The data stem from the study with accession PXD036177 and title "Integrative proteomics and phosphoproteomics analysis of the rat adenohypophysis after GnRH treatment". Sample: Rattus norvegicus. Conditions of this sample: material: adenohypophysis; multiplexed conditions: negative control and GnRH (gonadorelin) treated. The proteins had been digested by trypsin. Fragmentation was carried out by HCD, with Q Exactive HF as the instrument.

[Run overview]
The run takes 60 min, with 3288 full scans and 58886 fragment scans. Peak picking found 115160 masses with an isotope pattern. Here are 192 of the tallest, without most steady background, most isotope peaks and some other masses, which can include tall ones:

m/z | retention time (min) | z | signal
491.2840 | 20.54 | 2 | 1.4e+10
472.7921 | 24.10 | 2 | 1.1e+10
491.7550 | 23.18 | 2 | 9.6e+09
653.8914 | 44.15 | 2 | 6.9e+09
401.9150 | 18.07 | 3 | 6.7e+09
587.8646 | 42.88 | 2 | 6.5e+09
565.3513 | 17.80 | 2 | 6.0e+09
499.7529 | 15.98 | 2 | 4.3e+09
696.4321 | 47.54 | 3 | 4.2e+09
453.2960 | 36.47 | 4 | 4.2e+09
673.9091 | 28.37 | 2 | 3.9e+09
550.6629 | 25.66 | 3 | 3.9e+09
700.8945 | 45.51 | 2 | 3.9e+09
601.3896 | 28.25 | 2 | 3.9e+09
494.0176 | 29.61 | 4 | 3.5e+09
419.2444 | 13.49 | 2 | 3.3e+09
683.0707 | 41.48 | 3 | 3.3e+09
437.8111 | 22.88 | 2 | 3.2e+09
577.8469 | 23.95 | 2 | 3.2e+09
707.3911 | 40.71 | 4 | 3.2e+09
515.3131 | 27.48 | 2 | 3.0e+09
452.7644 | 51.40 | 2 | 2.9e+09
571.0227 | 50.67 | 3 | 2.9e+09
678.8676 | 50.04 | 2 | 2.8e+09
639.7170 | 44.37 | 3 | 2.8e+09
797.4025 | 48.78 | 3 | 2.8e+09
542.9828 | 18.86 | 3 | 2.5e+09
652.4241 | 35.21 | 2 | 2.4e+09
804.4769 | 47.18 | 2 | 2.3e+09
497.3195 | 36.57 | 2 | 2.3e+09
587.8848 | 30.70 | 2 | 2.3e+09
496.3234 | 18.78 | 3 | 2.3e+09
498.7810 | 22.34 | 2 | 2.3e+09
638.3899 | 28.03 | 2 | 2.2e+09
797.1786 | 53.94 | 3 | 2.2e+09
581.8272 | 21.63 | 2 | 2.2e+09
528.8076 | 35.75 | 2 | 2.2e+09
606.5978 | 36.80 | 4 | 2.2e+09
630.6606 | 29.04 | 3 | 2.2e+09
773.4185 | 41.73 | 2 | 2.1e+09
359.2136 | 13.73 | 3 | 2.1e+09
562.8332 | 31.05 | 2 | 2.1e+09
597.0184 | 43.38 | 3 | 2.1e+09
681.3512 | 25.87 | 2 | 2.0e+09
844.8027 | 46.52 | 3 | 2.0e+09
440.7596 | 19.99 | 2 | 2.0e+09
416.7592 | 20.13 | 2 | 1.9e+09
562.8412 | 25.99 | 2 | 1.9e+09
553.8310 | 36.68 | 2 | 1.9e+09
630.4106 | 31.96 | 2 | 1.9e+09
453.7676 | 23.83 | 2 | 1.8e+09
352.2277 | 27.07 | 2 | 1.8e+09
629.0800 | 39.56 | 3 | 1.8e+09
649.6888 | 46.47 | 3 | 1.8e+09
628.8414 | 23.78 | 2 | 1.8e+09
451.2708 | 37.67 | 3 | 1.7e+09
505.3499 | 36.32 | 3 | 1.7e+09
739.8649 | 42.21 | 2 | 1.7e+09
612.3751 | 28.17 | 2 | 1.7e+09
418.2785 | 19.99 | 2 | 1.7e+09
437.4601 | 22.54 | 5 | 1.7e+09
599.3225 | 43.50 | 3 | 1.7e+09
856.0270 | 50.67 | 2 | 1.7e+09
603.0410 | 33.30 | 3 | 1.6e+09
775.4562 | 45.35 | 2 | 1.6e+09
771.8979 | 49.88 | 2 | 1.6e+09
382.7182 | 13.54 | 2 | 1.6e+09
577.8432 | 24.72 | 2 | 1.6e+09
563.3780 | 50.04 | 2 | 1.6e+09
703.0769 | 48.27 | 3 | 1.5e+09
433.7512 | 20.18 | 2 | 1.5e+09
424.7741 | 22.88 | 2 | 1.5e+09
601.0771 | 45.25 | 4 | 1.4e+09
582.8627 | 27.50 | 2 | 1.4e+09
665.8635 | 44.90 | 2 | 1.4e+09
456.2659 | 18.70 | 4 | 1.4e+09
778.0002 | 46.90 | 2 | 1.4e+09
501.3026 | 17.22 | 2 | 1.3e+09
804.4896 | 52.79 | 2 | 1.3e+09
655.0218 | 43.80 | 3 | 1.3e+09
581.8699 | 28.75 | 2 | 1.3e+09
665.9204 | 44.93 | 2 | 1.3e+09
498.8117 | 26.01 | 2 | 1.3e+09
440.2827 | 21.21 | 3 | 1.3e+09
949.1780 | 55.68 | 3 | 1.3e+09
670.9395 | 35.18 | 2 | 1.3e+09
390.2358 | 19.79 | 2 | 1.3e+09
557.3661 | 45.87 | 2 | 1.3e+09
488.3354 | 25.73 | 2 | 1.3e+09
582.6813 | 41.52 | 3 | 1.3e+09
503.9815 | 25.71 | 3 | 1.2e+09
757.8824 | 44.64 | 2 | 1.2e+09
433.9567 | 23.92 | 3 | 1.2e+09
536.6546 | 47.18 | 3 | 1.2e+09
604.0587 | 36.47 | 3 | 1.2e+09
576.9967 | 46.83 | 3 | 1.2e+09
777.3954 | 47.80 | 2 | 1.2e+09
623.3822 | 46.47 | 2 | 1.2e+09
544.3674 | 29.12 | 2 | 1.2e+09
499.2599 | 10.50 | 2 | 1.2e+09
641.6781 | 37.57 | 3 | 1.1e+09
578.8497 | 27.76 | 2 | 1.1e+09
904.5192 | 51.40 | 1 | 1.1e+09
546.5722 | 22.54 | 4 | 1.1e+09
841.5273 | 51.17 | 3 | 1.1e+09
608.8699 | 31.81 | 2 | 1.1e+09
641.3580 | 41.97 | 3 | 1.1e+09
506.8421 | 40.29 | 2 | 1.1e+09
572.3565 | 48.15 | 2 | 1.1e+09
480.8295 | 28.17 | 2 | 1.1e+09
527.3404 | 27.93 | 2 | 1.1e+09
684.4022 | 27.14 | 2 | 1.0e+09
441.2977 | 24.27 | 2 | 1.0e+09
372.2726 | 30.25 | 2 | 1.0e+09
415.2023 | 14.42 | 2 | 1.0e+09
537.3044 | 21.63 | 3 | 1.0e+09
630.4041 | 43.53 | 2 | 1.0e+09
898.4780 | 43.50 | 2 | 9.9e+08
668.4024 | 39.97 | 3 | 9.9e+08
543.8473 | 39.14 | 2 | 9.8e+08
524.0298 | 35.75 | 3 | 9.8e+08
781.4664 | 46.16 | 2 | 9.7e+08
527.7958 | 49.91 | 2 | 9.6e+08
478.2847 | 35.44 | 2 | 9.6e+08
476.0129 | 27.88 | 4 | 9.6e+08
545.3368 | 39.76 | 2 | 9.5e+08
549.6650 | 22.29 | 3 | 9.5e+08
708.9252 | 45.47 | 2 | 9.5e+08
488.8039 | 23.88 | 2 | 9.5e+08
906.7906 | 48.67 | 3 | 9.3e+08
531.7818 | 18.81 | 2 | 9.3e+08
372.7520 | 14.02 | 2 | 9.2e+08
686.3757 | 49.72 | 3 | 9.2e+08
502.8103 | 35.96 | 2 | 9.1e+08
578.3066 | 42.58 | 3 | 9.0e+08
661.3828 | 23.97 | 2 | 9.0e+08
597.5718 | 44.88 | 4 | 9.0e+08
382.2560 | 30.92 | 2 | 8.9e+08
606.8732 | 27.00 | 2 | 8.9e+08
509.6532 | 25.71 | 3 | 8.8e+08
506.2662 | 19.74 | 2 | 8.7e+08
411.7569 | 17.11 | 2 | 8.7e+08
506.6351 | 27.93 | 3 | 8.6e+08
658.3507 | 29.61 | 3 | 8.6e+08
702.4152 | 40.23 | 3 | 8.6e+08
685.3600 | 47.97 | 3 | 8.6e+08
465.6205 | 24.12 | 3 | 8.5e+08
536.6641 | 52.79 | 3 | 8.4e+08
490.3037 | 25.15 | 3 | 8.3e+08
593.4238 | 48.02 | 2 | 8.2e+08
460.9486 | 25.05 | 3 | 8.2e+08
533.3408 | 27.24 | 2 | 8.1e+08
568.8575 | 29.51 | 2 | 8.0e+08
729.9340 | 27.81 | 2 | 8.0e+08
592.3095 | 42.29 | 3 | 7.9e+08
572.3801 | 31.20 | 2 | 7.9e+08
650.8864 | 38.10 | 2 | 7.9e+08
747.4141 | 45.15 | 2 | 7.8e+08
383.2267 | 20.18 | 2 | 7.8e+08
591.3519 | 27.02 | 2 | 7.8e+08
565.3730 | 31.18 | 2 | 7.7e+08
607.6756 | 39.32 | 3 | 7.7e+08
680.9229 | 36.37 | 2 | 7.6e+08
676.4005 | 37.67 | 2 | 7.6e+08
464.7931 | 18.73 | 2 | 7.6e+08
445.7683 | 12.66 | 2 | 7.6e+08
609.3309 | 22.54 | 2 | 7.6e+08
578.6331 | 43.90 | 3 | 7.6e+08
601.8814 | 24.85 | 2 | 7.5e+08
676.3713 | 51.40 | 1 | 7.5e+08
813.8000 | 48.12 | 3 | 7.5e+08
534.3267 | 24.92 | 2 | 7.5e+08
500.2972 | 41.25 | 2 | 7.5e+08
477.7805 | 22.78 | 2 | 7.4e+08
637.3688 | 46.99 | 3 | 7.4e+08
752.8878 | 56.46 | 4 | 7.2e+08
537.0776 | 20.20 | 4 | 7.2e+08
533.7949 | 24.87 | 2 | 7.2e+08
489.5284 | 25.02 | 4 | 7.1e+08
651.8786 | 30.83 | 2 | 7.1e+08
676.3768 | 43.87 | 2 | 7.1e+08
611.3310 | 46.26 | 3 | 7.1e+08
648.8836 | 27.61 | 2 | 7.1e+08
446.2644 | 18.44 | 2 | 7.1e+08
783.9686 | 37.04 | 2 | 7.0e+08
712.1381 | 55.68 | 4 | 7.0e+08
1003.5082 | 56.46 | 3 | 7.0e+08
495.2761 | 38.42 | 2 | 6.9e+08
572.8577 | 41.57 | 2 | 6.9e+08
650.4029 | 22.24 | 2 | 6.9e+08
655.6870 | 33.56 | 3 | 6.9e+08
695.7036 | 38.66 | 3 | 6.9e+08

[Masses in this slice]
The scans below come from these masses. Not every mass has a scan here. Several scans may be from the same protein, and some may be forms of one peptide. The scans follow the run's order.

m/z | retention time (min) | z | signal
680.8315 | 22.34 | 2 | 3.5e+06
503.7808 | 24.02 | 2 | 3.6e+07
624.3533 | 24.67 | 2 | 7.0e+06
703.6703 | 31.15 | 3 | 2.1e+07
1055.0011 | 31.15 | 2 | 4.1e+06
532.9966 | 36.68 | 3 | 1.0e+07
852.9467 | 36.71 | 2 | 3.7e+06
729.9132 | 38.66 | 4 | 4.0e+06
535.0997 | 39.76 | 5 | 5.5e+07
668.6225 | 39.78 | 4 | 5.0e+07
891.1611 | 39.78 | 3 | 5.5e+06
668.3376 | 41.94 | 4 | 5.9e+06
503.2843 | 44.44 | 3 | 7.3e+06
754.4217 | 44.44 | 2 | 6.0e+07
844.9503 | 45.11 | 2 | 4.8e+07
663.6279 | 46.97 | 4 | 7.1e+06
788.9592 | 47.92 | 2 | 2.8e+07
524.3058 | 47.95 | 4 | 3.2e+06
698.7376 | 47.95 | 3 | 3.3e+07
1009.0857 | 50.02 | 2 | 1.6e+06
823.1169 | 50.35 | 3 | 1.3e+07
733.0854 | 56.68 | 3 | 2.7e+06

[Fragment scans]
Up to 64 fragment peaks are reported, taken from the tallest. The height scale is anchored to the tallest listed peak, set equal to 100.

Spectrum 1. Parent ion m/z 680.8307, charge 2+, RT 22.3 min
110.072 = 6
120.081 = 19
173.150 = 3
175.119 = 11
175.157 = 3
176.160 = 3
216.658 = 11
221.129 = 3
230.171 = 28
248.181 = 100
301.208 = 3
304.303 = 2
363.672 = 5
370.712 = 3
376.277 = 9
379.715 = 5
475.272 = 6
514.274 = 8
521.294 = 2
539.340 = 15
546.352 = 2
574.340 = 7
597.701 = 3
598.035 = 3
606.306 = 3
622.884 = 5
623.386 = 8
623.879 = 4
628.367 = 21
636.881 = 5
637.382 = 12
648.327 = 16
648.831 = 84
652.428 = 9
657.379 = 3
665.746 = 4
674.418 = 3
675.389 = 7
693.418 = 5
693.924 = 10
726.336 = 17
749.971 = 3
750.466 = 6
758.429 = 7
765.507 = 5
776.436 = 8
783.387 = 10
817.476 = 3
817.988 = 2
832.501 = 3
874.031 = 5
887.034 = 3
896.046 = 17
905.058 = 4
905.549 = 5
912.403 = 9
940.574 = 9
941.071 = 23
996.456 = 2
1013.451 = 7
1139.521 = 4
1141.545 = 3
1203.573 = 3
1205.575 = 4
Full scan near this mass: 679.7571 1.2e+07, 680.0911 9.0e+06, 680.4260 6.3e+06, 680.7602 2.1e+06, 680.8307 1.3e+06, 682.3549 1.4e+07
Fragment assignments: nothing assigned
Likeliest peptide: no peptide assigned

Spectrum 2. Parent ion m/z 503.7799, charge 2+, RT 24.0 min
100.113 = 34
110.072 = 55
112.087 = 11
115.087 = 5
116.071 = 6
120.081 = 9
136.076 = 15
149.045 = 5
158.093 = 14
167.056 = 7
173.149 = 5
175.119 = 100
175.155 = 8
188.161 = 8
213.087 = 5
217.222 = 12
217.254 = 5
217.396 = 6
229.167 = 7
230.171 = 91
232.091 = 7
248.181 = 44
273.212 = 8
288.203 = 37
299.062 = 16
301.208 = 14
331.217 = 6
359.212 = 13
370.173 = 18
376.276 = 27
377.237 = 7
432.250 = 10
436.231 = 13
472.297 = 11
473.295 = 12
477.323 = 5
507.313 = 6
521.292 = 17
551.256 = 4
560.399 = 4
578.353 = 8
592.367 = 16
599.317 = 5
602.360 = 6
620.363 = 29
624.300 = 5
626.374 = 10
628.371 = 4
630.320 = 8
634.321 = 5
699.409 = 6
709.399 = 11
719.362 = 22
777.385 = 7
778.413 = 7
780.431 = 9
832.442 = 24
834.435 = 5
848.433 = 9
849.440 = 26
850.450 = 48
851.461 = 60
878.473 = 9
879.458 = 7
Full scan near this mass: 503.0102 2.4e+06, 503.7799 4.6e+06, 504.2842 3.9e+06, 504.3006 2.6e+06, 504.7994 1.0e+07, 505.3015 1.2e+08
Fragment assignments: 175.119 [y1 +R]; 630.320 [y6]; 377.237 [b1 +(tmt)-F]; 521.292 [b3 +SG]; 620.363 [b4 +V]; 832.442 [b6 +PD]; 158.093 [y1-17]; 370.173 [y3-17]; 699.409 [b5-18]; 592.367 [a4]; 112.087 [imm(R-17)]; 120.081 [imm(F)]; 230.171 [intact tag]
Likeliest peptide: (tmt)-FSGVPDR
Confidence: about even, 45%
Other candidates: none of these [about even, 55%]
Source protein: Ig-like domain-containing protein (Igkvl10, A0A8I6AK51), if the peptide is right

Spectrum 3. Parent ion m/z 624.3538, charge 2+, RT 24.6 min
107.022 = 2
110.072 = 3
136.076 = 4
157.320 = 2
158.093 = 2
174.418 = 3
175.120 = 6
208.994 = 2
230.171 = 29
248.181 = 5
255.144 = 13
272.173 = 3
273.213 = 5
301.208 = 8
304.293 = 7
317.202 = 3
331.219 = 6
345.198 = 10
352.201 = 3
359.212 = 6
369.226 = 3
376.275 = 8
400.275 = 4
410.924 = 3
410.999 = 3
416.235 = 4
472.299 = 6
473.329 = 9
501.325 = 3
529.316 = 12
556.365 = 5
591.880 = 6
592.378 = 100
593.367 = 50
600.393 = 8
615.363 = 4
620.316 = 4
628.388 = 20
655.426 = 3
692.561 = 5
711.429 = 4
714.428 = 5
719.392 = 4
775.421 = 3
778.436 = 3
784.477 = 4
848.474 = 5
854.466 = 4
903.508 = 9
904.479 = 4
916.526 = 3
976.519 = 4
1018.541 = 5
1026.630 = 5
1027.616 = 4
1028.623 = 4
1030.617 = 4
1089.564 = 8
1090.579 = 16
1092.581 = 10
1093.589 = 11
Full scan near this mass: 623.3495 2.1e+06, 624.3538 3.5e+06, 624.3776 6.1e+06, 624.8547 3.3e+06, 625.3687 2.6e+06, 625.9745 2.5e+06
Fragment assignments: 175.120 [y1 +R]; 272.173 [y2 +P]; 620.316 [y5 +YGQ]; 719.392 [y6 +V]; 903.508 [y8 +AI]; 345.198 [b1 +(tmt)-D]; 416.235 [b2 +A]; 529.316 [b3 +I]; 628.388 [b4 +V]; 848.474 [b6 +YG]; 158.093 [y1-17]; 255.144 [y2-17]; 317.202 [a1]; 501.325 [a3]; 600.393 [a4]; 136.076 [imm(Y)]; 230.171 [intact tag]
Likeliest peptide: (tmt)-DAIVYGQPR
Confidence: almost certain, 99%
Source protein: Serine palmitoyltransferase 2 (Sptlc2, Q3B7D2)

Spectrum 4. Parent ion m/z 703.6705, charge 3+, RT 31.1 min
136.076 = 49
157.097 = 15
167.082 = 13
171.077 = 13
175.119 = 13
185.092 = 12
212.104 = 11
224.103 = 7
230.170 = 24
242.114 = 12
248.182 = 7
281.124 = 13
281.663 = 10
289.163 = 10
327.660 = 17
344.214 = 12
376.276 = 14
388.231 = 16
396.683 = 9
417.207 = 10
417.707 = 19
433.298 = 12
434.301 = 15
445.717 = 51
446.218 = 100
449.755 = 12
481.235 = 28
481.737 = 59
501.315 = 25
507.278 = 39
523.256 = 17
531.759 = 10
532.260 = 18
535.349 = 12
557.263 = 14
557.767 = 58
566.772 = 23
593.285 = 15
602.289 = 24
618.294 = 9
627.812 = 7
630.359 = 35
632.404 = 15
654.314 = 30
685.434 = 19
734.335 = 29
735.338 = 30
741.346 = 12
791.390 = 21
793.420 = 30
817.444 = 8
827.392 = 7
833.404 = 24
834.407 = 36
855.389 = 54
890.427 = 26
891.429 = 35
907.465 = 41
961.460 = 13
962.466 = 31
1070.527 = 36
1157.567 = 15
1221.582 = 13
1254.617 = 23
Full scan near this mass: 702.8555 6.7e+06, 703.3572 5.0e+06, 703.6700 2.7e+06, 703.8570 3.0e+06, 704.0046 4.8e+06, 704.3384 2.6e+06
Fragment assignments: 175.119 [y1 +R]; 289.163 [y2 +N]; 388.231 [y3 +V]; 501.315 [y4 +I]; 630.359 [y5 +E]; 793.420 [y6 +Y]; 907.465 [y7 +N]; 1070.527 [y8 +Y]; 1157.567 [y9 +S]; 1254.617 [y10 +P]; 627.812 [y10(2+)]; 344.214 [b1 +(tmt)-N]; 507.278 [b2 +Y]; 654.314 [b3 +M(ox)]; 741.346 [b4 +S]; 855.389 [b5 +N]; 791.390 [b5-64]; 827.392 [a5]; 136.076 [imm(Y)]; 230.170 [intact tag]
Likeliest peptide: (tmt)-NYM(ox)SNPSYNYEIVNR
Confidence: almost certain, 99%
Source protein: Cytoplasmic dynein 1 heavy chain 1 (Dync1h1, P38650)

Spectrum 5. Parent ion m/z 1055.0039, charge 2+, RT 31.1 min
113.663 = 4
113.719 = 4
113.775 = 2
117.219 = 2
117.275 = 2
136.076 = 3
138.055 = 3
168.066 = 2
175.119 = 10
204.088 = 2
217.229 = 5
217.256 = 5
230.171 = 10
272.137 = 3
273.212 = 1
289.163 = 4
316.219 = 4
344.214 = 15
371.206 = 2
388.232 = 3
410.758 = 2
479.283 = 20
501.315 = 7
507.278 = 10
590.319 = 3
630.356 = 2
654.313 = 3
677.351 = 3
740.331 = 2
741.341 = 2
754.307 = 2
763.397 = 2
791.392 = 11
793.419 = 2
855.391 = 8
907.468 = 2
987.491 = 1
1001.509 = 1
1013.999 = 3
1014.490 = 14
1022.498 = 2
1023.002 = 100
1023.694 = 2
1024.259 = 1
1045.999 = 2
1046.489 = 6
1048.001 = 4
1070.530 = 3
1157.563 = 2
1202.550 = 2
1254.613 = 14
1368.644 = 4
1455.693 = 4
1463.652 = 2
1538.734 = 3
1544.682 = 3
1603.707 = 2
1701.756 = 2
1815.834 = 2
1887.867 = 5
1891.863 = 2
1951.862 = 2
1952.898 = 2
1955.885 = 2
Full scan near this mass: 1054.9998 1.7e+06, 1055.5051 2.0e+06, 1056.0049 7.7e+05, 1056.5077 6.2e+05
The same neutral mass as scan 4, in a different charge state and at about the same time. The peaks in common include that scan's y3, y4, y5, y6, y7, y8, y9 and y10.
Fragment assignments: 175.119 [y1 +R]; 289.163 [y2 +N]; 388.232 [y3 +V]; 501.315 [y4 +I]; 630.356 [y5 +E]; 793.419 [y6 +Y]; 907.468 [y7 +N]; 1070.530 [y8 +Y]; 1157.563 [y9 +S]; 1254.613 [y10 +P]; 1455.693 [y12 +SN]; 344.214 [b1 +(tmt)-N]; 507.278 [b2 +Y]; 654.313 [b3 +M(ox)]; 741.341 [b4 +S]; 855.391 [b5 +N]; 272.137 [y2-17]; 371.206 [y3-17]; 1538.734 [y13-64]; 590.319 [b3-64]; 677.351 [b4-64]; 791.392 [b5-64]; 1544.682 [b11-64]; 316.219 [a1]; 479.283 [a2]; 1023.002 [parent-64(2+)]; 1045.999 [parent-18(2+)]; 1046.489 [parent-17(2+)]; 754.307 [int PSYNYE]; 136.076 [imm(Y)]; 230.171 [intact tag]
Likeliest peptide: (tmt)-NYM(ox)SNPSYNYEIVNR
Confidence: almost certain, 99%
Source protein: Cytoplasmic dynein 1 heavy chain 1 (Dync1h1, P38650)

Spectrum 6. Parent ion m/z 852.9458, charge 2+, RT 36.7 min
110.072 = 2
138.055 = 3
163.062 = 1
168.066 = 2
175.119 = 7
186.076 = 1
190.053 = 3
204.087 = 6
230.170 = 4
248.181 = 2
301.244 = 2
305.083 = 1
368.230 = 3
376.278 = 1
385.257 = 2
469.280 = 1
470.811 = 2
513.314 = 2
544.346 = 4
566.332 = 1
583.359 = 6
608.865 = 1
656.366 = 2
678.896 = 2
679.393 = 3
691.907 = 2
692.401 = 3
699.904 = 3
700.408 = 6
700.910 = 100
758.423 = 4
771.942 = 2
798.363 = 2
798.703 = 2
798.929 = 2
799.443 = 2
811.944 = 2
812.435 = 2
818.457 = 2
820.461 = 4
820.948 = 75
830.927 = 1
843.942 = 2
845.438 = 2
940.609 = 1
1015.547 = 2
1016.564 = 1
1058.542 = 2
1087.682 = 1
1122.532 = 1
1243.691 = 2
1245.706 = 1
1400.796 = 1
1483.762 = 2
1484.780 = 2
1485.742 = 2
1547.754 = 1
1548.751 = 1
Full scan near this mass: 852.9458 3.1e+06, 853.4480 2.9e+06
Fragment assignments: 175.119 [y1 +R]; 385.257 [y3 +PL]; 583.359 [y5 +PT]; 940.609 [y6 +K(tmt)]; 470.811 [y6(2+)]; 1087.682 [y7 +F]; 544.346 [y7(2+)]; 608.865 [y8(2+) +E]; 700.910 [y10(2+) +PS]; 758.423 [y11(2+) +D]; 190.053 [b1 +(ac)-M(ox)]; 305.083 [b2 +D]; 1122.532 [b7]; 368.230 [y3-17]; 469.280 [y4-17]; 566.332 [y5-17]; 691.907 [y10-18(2+)]; 692.401 [y10-17(2+)]; 1058.542 [b7-64]; 820.948 [parent-64(2+)]; 843.942 [parent-18(2+)]; 818.457 [int PSEFK(tmt)]; 230.170 [intact tag]
Likeliest peptide: (ac)-M(ox)DPSEFK(tmt)PTPLR
Confidence: almost certain, 99%
Source protein: DNA repair protein SWI5 homolog (Swi5, A0A8L2QIG3)

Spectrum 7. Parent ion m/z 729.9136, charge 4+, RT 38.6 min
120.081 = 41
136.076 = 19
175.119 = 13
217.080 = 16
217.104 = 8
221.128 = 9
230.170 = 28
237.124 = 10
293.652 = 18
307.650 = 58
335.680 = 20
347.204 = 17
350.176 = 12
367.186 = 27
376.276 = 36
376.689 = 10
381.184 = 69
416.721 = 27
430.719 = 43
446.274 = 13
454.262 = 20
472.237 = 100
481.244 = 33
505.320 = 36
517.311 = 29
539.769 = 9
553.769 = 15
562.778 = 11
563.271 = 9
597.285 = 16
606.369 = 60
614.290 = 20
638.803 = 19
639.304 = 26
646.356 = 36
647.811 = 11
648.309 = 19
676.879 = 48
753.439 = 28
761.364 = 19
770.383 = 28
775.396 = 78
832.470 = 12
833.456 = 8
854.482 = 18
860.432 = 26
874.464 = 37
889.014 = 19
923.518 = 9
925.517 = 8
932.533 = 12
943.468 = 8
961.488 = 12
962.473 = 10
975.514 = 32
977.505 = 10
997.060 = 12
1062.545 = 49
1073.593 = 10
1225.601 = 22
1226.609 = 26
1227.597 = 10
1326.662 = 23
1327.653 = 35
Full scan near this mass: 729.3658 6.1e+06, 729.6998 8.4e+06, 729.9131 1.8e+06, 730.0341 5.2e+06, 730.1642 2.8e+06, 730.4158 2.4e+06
Fragment assignments: 376.276 [y1 +K(tmt)]; 505.320 [y2 +E]; 606.369 [y3 +T]; 753.439 [y4 +F]; 854.482 [y5 +T]; 925.517 [y6 +A]; 350.176 [b4(2+)]; 770.383 [b5 +A]; 676.879 [b8(2+) +PQK(tmt)]; 832.470 [b11(2+) +PTL]; 889.014 [b12(2+) +L]; 932.533 [b13(2+) +S]; 454.262 [y6-18(2+)]; 376.689 [b5-18(2+)]; 923.518 [b13-18(2+)]; 1073.593 [b16-18(2+)]; 120.081 [imm(F)]; 230.170 [intact tag]
Likeliest peptide: (tmt)-HMNSAPQK(tmt)PTLLSQATFTEK(tmt)
Confidence: almost certain, 99%
Source protein: Nuclear pore complex protein Nup107 (Nup107, P52590)
Another precursor seems to contribute: (tmt)-SHC(cam)FVTYSTVEEAVATR/3 at m/z 729.37, with 175.119 [y1]; 347.204 [y3]; 446.274 [y4]; 517.311 [y5]; 614.290 [b3]; 646.356 [y6]; 761.364 [b4]; 775.396 [y7]; 860.432 [b5]; 874.464 [y8]; 975.514 [y9]; 1062.545 [y10]; 1225.601 [y11]; 1326.662 [y12]

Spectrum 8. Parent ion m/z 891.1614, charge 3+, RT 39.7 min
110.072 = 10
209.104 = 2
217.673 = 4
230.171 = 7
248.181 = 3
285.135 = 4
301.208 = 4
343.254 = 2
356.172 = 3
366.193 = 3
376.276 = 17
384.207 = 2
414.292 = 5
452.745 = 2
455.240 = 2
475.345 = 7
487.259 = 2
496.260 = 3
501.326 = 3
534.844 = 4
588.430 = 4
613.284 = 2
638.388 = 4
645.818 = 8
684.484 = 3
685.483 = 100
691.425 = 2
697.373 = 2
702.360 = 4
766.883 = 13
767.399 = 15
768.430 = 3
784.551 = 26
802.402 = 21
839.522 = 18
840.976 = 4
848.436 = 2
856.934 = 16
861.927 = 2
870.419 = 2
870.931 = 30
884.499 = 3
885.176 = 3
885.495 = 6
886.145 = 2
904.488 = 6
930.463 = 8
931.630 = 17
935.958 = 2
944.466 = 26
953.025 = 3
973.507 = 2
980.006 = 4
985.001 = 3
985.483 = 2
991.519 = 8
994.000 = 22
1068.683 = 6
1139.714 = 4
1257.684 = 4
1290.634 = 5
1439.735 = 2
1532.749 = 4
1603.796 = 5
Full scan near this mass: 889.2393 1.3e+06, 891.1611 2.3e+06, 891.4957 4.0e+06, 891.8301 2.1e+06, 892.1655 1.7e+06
Fragment assignments: 376.276 [y1 +K(tmt)]; 475.345 [y2 +V]; 588.430 [y3 +L]; 685.483 [y4 +P]; 784.551 [y5 +V]; 931.630 [y6 +F]; 1068.683 [y7 +H]; 534.844 [y7(2+)]; 1139.714 [y8 +A]; 691.425 [y10(2+) +LE]; 840.976 [y13(2+) +PSD]; 884.499 [y14(2+) +S]; 953.025 [y15(2+) +H]; 301.208 [b1 +(tmt)-A]; 414.292 [b2 +I]; 501.326 [b3 +S]; 638.388 [b4 +H]; 904.488 [b6 +EH]; 452.745 [b6(2+)]; 991.519 [b7 +S]; 496.260 [b7(2+)]; 1290.634 [b10 +PSD]; 645.818 [b10(2+)]; 702.360 [b11(2+) +L]; 1532.749 [b12 +E]; 766.883 [b12(2+)]; 1603.796 [b13 +A]; 802.402 [b13(2+)]; 870.931 [b14(2+) +H]; 944.466 [b15(2+) +F]; 994.000 [b16(2+) +V]; 973.507 [b7-18]; 487.259 [b7-18(2+)]; 861.927 [b14-18(2+)]; 985.001 [b16-18(2+)]; 209.104 [int AH]; 285.135 [int HF]; 356.172 [int AHF]; 384.207 [int HFV]; 455.240 [int AHFV]; 613.284 [int PSDLEA]; 110.072 [imm(H)]; 230.171 [intact tag]
Likeliest peptide: (tmt)-AISHEHSPSDLEAHFVPLVK(tmt)
Confidence: almost certain, 99%
Source protein: Protein phosphatase 2 scaffold subunit A alpha (Ppp2r1a, A0ABK0M661)

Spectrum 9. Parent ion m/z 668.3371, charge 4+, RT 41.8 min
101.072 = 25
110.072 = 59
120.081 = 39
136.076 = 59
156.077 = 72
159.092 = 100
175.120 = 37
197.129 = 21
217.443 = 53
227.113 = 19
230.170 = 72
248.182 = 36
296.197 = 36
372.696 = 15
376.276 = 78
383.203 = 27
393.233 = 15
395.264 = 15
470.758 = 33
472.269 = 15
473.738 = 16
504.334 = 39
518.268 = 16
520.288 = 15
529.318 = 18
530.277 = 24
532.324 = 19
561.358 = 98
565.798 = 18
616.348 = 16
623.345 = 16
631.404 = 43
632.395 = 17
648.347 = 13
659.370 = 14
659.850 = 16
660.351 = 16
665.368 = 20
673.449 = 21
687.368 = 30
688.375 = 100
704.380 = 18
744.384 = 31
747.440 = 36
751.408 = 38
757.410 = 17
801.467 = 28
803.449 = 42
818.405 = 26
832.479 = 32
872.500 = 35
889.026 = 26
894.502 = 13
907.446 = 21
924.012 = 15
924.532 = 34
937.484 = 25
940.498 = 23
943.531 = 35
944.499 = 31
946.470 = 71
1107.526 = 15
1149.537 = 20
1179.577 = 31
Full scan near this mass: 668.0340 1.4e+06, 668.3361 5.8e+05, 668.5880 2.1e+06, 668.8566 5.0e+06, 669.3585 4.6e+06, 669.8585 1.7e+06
Fragment assignments: nothing assigned
Likeliest peptide: no confident match

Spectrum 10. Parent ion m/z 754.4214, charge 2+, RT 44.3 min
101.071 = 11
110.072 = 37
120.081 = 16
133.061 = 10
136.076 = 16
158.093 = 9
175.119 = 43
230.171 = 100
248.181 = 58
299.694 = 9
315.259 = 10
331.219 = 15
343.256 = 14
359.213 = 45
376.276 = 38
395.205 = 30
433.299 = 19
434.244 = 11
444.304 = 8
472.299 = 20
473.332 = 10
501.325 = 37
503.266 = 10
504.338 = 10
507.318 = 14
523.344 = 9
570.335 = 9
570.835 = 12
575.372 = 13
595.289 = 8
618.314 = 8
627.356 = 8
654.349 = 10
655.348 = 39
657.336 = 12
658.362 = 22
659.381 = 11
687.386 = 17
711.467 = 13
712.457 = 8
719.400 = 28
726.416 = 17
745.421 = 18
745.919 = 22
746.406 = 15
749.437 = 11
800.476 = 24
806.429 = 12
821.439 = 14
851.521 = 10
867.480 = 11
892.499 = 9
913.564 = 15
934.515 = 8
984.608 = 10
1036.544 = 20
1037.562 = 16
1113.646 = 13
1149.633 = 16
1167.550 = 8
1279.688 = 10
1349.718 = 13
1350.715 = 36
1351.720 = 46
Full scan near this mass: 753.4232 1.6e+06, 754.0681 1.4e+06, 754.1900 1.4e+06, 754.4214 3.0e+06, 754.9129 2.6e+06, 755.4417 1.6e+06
Fragment assignments: 175.119 [y1 +R]; 395.205 [y3 +GY]; 595.289 [y5 +AE]; 821.439 [y7 +LI]; 1036.544 [y9 +SQ]; 1149.633 [y10 +I]; 359.213 [b1 +(tmt)-E]; 472.299 [b2 +I]; 687.386 [b4 +SQ]; 800.476 [b5 +L]; 913.564 [b6 +I]; 984.608 [b7 +A]; 1113.646 [b8 +E]; 158.093 [y1-17]; 331.219 [a1]; 444.304 [a2]; 745.421 [parent-18(2+)]; 745.919 [parent-17(2+)]; 101.071 [imm(Q)]; 136.076 [imm(Y)]; 230.171 [intact tag]
Likeliest peptide: (tmt)-EISQLIAEGYR
Confidence: almost certain, 99%
Source protein: DNA repair protein SWI5 homolog (Swi5, A0A8L2QIG3)

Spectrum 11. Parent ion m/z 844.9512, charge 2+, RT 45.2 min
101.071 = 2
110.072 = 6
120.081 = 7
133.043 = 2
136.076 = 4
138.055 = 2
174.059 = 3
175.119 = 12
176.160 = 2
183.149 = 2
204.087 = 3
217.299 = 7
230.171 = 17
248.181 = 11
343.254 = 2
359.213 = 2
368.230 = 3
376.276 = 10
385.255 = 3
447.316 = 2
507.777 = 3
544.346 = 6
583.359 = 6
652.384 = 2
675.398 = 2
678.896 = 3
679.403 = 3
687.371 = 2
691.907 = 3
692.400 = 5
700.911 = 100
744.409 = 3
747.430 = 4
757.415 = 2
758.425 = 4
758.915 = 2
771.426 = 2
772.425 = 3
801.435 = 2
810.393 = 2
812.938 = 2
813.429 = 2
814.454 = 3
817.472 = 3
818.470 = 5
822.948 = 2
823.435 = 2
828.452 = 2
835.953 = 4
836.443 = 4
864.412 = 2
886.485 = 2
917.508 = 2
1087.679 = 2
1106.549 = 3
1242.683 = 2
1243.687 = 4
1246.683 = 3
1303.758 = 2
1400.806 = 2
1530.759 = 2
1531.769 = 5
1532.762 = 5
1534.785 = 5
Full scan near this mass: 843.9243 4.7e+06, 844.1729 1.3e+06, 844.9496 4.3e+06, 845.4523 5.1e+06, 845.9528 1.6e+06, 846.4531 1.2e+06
Compared with scan 6, the neutral mass is about 15.99 Da lighter. Shared peaks include scan 6's y1, y3, y5, y7, y7(2+), y10(2+) and y11(2+). Shifted by that mass: scan 6's b1 to 174.059, b7 to 1106.549.
Fragment assignments: 175.119 [y1 +R]; 385.255 [y3 +PL]; 583.359 [y5 +PT]; 1087.679 [y7 +FK(tmt)]; 544.346 [y7(2+)]; 1303.758 [y9 +SE]; 652.384 [y9(2+)]; 1400.806 [y10 +P]; 700.911 [y10(2+)]; 758.425 [y11(2+) +D]; 174.059 [b1 +(ac)-M]; 1106.549 [b7]; 368.230 [y3-17]; 691.907 [y10-18(2+)]; 692.400 [y10-17(2+)]; 835.953 [parent-18(2+)]; 836.443 [parent-17(2+)]; 120.081 [imm(F)]; 230.171 [intact tag]
Likeliest peptide: (ac)-MDPSEFK(tmt)PTPLR
Confidence: almost certain, 99%
Source protein: DNA repair protein SWI5 homolog (Swi5, A0A8L2QIG3)

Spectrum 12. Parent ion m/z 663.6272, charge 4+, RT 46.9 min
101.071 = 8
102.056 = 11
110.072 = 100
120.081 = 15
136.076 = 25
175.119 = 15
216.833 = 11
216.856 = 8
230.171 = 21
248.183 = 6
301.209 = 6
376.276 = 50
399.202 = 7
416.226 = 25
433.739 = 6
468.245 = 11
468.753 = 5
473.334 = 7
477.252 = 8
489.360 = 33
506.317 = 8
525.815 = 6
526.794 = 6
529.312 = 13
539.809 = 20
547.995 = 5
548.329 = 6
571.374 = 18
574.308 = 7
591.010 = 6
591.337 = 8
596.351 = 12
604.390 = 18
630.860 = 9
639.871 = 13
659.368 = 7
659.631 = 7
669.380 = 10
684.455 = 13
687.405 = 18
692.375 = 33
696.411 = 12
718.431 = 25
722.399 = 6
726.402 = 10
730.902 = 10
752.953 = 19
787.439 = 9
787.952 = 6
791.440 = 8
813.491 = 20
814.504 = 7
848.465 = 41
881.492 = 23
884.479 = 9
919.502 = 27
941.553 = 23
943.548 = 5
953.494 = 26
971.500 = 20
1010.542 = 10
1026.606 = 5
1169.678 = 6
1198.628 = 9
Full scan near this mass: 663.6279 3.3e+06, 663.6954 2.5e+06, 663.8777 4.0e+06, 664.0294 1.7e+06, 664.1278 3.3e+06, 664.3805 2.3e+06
Fragment assignments: 376.276 [y1 +K(tmt)]; 489.360 [y2 +I]; 604.390 [y3 +D]; 718.431 [y4 +N]; 881.492 [y5 +Y]; 1010.542 [y6 +E]; 574.308 [y7(2+) +H]; 730.902 [y10(2+) +SLL]; 787.439 [y11(2+) +I]; 571.374 [b3 +(tmt)-VIE]; 684.455 [b4 +L]; 813.491 [b5 +E]; 941.553 [b6 +Q]; 539.809 [b7(2+) +H]; 596.351 [b8(2+) +I]; 639.871 [b9(2+) +S]; 696.411 [b10(2+) +L]; 752.953 [b11(2+) +L]; 547.995 [b12(3+) +H]; 591.010 [b13(3+) +E]; 722.399 [y10-17(2+)]; 630.860 [b9-18(2+)]; 687.405 [b10-18(2+)]; 659.368 [parent-17(4+)]; 101.071 [imm(Q)]; 102.056 [imm(E)]; 110.072 [imm(H)]; 136.076 [imm(Y)]; 230.171 [intact tag]; 548.329 [b12(3+) M+1]
Likeliest peptide: (tmt)-VIELEQHISLLHEYNDIK(tmt)
Confidence: almost certain, 99%
Source protein: DNA repair protein SWI5 homolog (Swi5, A0A8L2QIG3)

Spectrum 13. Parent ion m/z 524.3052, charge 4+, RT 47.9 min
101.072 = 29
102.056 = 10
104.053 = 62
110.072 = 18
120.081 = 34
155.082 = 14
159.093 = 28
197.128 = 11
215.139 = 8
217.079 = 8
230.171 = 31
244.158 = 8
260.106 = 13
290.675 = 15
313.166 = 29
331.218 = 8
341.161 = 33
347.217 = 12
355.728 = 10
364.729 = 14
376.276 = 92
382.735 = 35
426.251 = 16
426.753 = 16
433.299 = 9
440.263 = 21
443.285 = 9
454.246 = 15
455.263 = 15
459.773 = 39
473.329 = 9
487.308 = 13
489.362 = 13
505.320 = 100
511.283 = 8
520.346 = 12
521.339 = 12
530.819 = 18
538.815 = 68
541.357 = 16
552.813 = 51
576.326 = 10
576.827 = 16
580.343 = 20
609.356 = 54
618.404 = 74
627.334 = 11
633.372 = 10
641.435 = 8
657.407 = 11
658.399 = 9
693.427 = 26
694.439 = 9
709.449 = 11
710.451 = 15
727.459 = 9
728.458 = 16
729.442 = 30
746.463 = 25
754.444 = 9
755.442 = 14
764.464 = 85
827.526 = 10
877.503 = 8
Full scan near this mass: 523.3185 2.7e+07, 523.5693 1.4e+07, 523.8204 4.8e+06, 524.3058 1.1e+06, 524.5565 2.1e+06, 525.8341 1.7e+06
Fragment assignments: 376.276 [y1 +K(tmt)]; 505.320 [y2 +E]; 618.404 [y3 +L]; 746.463 [y4 +Q]; 877.503 [y5 +M]; 443.285 [b2 +(tmt)-NV]; 580.343 [b3 +H]; 290.675 [b3(2+)]; 693.427 [b4 +L]; 347.217 [b4(2+)]; 764.464 [b5 +A]; 382.735 [b5(2+)]; 459.773 [b7(2+) +PG]; 552.813 [b8(2+) +W]; 609.356 [b9(2+) +L]; 487.308 [y2-18]; 244.158 [y2-18(2+)]; 728.458 [y4-18]; 729.442 [y4-17]; 364.729 [y4-18(2+)]; 155.082 [int PG]; 260.106 [int MQ]; 341.161 [int PGW]; 454.246 [int PGWL]; 101.072 [imm(Q)]; 102.056 [imm(E)]; 104.053 [imm(M)]; 110.072 [imm(H)]; 159.093 [imm(W)]; 230.171 [intact tag]
Likeliest peptide: (tmt)-NVHLAPGWLMQLEK(tmt)
Confidence: almost certain, 99%
Source protein: Cytoplasmic dynein 1 heavy chain 1 (Dync1h1, P38650)

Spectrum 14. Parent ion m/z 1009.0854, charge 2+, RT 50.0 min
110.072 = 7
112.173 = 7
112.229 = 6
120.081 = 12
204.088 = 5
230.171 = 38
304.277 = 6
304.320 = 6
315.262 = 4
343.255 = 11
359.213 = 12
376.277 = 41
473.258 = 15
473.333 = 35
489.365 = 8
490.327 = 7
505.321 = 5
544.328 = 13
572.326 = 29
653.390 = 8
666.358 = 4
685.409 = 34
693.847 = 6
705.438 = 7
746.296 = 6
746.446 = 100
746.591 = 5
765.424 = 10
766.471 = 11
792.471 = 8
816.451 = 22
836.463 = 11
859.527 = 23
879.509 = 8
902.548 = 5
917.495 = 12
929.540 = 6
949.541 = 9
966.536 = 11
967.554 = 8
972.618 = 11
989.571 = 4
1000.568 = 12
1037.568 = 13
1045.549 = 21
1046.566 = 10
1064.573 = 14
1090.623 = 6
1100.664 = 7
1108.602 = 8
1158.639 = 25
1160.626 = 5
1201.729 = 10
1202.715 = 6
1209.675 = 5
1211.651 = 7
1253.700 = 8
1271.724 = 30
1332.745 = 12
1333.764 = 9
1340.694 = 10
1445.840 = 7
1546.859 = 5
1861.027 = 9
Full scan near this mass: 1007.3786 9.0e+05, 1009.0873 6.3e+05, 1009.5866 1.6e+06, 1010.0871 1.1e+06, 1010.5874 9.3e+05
Fragment assignments: 376.277 [y1 +K(tmt)]; 489.365 [y2 +I]; 746.446 [y4 +PC(cam)]; 859.527 [y5 +L]; 972.618 [y6 +I]; 1100.664 [y7 +Q]; 1201.729 [y8 +T]; 1332.745 [y9 +M]; 1445.840 [y10 +I]; 359.213 [b1 +(tmt)-E]; 473.258 [b2 +N]; 572.326 [b3 +V]; 685.409 [b4 +I]; 816.451 [b5 +M]; 917.495 [b6 +T]; 1045.549 [b7 +Q]; 1158.639 [b8 +I]; 1271.724 [b9 +L]; 1253.700 [b9-18]; 544.328 [a3]; 1000.568 [parent-17(2+)]; 230.171 [intact tag]
Likeliest peptide: (tmt)-ENVIMTQILPC(cam)IK(tmt)
Confidence: almost certain, 99%
Source protein: Protein phosphatase 2 scaffold subunit A alpha (Ppp2r1a, A0ABK0M661)
Another precursor seems to contribute: (tmt)-LC(cam)YVALDFEQEM(ox)ATAASSSSLEK(tmt)/3 at m/z 1008.84, with 505.321 [y2]; 705.438 [y4]; 792.471 [y5]; 949.541 [b6]; 966.536 [y7]; 1037.568 [y8]; 1064.573 [b7]; 1108.602 [y9]

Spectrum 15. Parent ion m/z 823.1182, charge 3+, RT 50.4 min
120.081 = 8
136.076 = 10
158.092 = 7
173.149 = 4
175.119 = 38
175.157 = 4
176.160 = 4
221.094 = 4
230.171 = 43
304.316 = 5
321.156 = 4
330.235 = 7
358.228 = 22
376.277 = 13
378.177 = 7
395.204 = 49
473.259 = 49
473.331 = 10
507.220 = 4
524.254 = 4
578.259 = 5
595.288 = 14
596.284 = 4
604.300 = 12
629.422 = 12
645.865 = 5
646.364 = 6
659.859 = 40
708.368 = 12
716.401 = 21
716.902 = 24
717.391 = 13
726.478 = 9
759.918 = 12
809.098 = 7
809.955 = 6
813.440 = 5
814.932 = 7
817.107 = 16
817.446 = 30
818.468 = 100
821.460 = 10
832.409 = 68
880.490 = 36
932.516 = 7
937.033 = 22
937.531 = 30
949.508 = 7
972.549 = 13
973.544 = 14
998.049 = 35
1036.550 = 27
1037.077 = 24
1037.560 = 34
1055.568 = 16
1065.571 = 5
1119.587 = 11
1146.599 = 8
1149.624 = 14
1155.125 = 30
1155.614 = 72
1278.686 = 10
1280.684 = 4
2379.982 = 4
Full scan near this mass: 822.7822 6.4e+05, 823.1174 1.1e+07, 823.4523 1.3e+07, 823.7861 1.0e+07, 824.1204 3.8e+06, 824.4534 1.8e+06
Relative to scan 10, the neutral mass is about 959.50 Da heavier. Shared peaks include that scan's y1, y3, y5, y9 and y10.
Fragment assignments: 175.119 [y1 +R]; 395.204 [y3 +GY]; 524.254 [y4 +E]; 595.288 [y5 +A]; 708.368 [y6 +I]; 821.460 [y7 +L]; 949.508 [y8 +Q]; 1036.550 [y9 +S]; 1149.624 [y10 +I]; 1278.686 [y11 +E]; 818.468 [y12(2+) +K(tmt)]; 932.516 [y14(2+) +LD]; 998.049 [y15(2+) +M]; 1055.568 [y16(2+) +D]; 358.228 [b1 +(tmt)-Q]; 473.259 [b2 +D]; 604.300 [b3 +M]; 717.391 [b4 +L]; 832.409 [b5 +D]; 659.859 [b7(2+) +K(tmt)E]; 716.401 [b8(2+) +I]; 759.918 [b9(2+) +S]; 880.490 [b11(2+) +QL]; 937.033 [b12(2+) +I]; 972.549 [b13(2+) +A]; 1037.077 [b14(2+) +E]; 1065.571 [b15(2+) +G]; 158.092 [y1-17]; 321.156 [y2-17]; 378.177 [y3-17]; 507.220 [y4-17]; 578.259 [y5-17]; 809.955 [y12-17(2+)]; 814.932 [b10-18(2+)]; 330.235 [a1]; 817.107 [parent-18(3+)]; 817.446 [parent-17(3+)]; 221.094 [int GY]; 136.076 [imm(Y)]; 230.171 [intact tag]; 716.902 [b8(2+) M+1]; 937.531 [b12(2+) M+1]; 1037.560 [y9 M+1]
Likeliest peptide: (tmt)-QDMLDK(tmt)EISQLIAEGYR
Confidence: almost certain, 99%
Source protein: DNA repair protein SWI5 homolog (Swi5, A0A8L2QIG3)

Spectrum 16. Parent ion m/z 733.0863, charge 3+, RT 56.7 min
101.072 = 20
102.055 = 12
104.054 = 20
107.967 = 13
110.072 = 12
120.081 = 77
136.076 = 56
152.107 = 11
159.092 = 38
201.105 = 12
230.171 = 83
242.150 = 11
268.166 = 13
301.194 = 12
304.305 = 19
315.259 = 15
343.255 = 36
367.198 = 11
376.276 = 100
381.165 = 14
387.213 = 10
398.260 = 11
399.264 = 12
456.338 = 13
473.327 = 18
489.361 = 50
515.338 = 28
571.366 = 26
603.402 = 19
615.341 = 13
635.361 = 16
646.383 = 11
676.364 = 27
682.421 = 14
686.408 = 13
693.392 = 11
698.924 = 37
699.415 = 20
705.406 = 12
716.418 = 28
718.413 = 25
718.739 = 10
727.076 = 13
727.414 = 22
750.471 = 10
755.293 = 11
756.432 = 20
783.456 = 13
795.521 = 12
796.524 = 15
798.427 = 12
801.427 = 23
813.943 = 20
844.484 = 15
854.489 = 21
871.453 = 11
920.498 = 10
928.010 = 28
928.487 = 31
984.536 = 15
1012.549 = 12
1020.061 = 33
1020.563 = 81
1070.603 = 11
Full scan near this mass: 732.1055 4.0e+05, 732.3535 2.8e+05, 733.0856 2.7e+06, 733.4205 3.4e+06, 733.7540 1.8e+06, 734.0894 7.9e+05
Fragment assignments: 376.276 [y1 +K(tmt)]; 489.361 [y2 +L]; 603.402 [y3 +N]; 698.924 [y10(2+)]; 756.432 [y11(2+) +D]; 813.943 [y12(2+) +D]; 871.453 [y13(2+) +D]; 928.010 [y14(2+) +L]; 343.255 [b1 +(tmt)-I]; 456.338 [b2 +L]; 571.366 [b3 +D]; 801.427 [b5 +DD]; 315.259 [a1]; 727.076 [parent-18(3+)]; 727.414 [parent-17(3+)]; 230.171 [intact tag]
Likeliest peptide: (tmt)-ILDDDTIITTLENLK(tmt) with a sodium ion in place of a proton (+21.982 Da) (unlocalised)
Confidence: highly likely, 90%
Source protein: Cytoplasmic dynein 1 heavy chain 1 (Dync1h1, P38650)

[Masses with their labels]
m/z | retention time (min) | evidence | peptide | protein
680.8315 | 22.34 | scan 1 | no label | -
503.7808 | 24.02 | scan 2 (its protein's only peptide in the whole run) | (tmt)-FSGVPDR (only a guess) | Igkvl10, if the peptide is right (rests on one peptide)
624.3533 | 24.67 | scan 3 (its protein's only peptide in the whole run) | (tmt)-DAIVYGQPR | Sptlc2 (rests on one peptide)
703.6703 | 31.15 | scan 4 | (tmt)-NYM(ox)SNPSYNYEIVNR | Dync1h1
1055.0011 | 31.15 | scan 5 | (tmt)-NYM(ox)SNPSYNYEIVNR | Dync1h1
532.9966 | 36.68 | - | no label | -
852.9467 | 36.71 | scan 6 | (ac)-M(ox)DPSEFK(tmt)PTPLR | Swi5
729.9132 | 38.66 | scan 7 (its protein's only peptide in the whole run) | (tmt)-HMNSAPQK(tmt)PTLLSQATFTEK(tmt) | Nup107 (rests on one peptide)
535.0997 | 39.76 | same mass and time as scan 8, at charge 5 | (tmt)-AISHEHSPSDLEAHFVPLVK(tmt) | Ppp2r1a
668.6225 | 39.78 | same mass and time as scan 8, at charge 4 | (tmt)-AISHEHSPSDLEAHFVPLVK(tmt) | Ppp2r1a
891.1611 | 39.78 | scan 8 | (tmt)-AISHEHSPSDLEAHFVPLVK(tmt) | Ppp2r1a
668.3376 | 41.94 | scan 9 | no label | -
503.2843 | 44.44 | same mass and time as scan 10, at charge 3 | (tmt)-EISQLIAEGYR | Swi5
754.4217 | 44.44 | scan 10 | (tmt)-EISQLIAEGYR | Swi5
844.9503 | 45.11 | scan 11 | (ac)-MDPSEFK(tmt)PTPLR | Swi5
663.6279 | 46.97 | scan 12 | (tmt)-VIELEQHISLLHEYNDIK(tmt) | Swi5
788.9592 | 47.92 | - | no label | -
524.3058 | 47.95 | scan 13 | (tmt)-NVHLAPGWLMQLEK(tmt) | Dync1h1
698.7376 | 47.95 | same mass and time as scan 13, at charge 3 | (tmt)-NVHLAPGWLMQLEK(tmt) | Dync1h1
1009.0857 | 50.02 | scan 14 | (tmt)-ENVIMTQILPC(cam)IK(tmt) | Ppp2r1a
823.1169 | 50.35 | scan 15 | (tmt)-QDMLDK(tmt)EISQLIAEGYR | Swi5
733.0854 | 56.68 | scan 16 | (tmt)-ILDDDTIITTLENLK(tmt), carrying a sodium ion in place of a proton (+21.982 Da) at an undetermined site | Dync1h1

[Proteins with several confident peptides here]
- Scans 4, 5, 13 and 16: 3 peptides of Cytoplasmic dynein 1 heavy chain 1 (Dync1h1, P38650). These scans cover residues 3368-3382, 3758-3772 and 4096-4109 of its 4644 residues.
- Scans 6, 10, 11, 12 and 15: 4 peptides of DNA repair protein SWI5 homolog (Swi5, A0A8L2QIG3). These scans cover residues 1-12 and 66-100 of its 131 residues.
- Scans 8 and 14: 2 peptides of Protein phosphatase 2 scaffold subunit A alpha (Ppp2r1a, A0ABK0M661). These scans cover residues 114-133 and 319-331 of its 593 residues.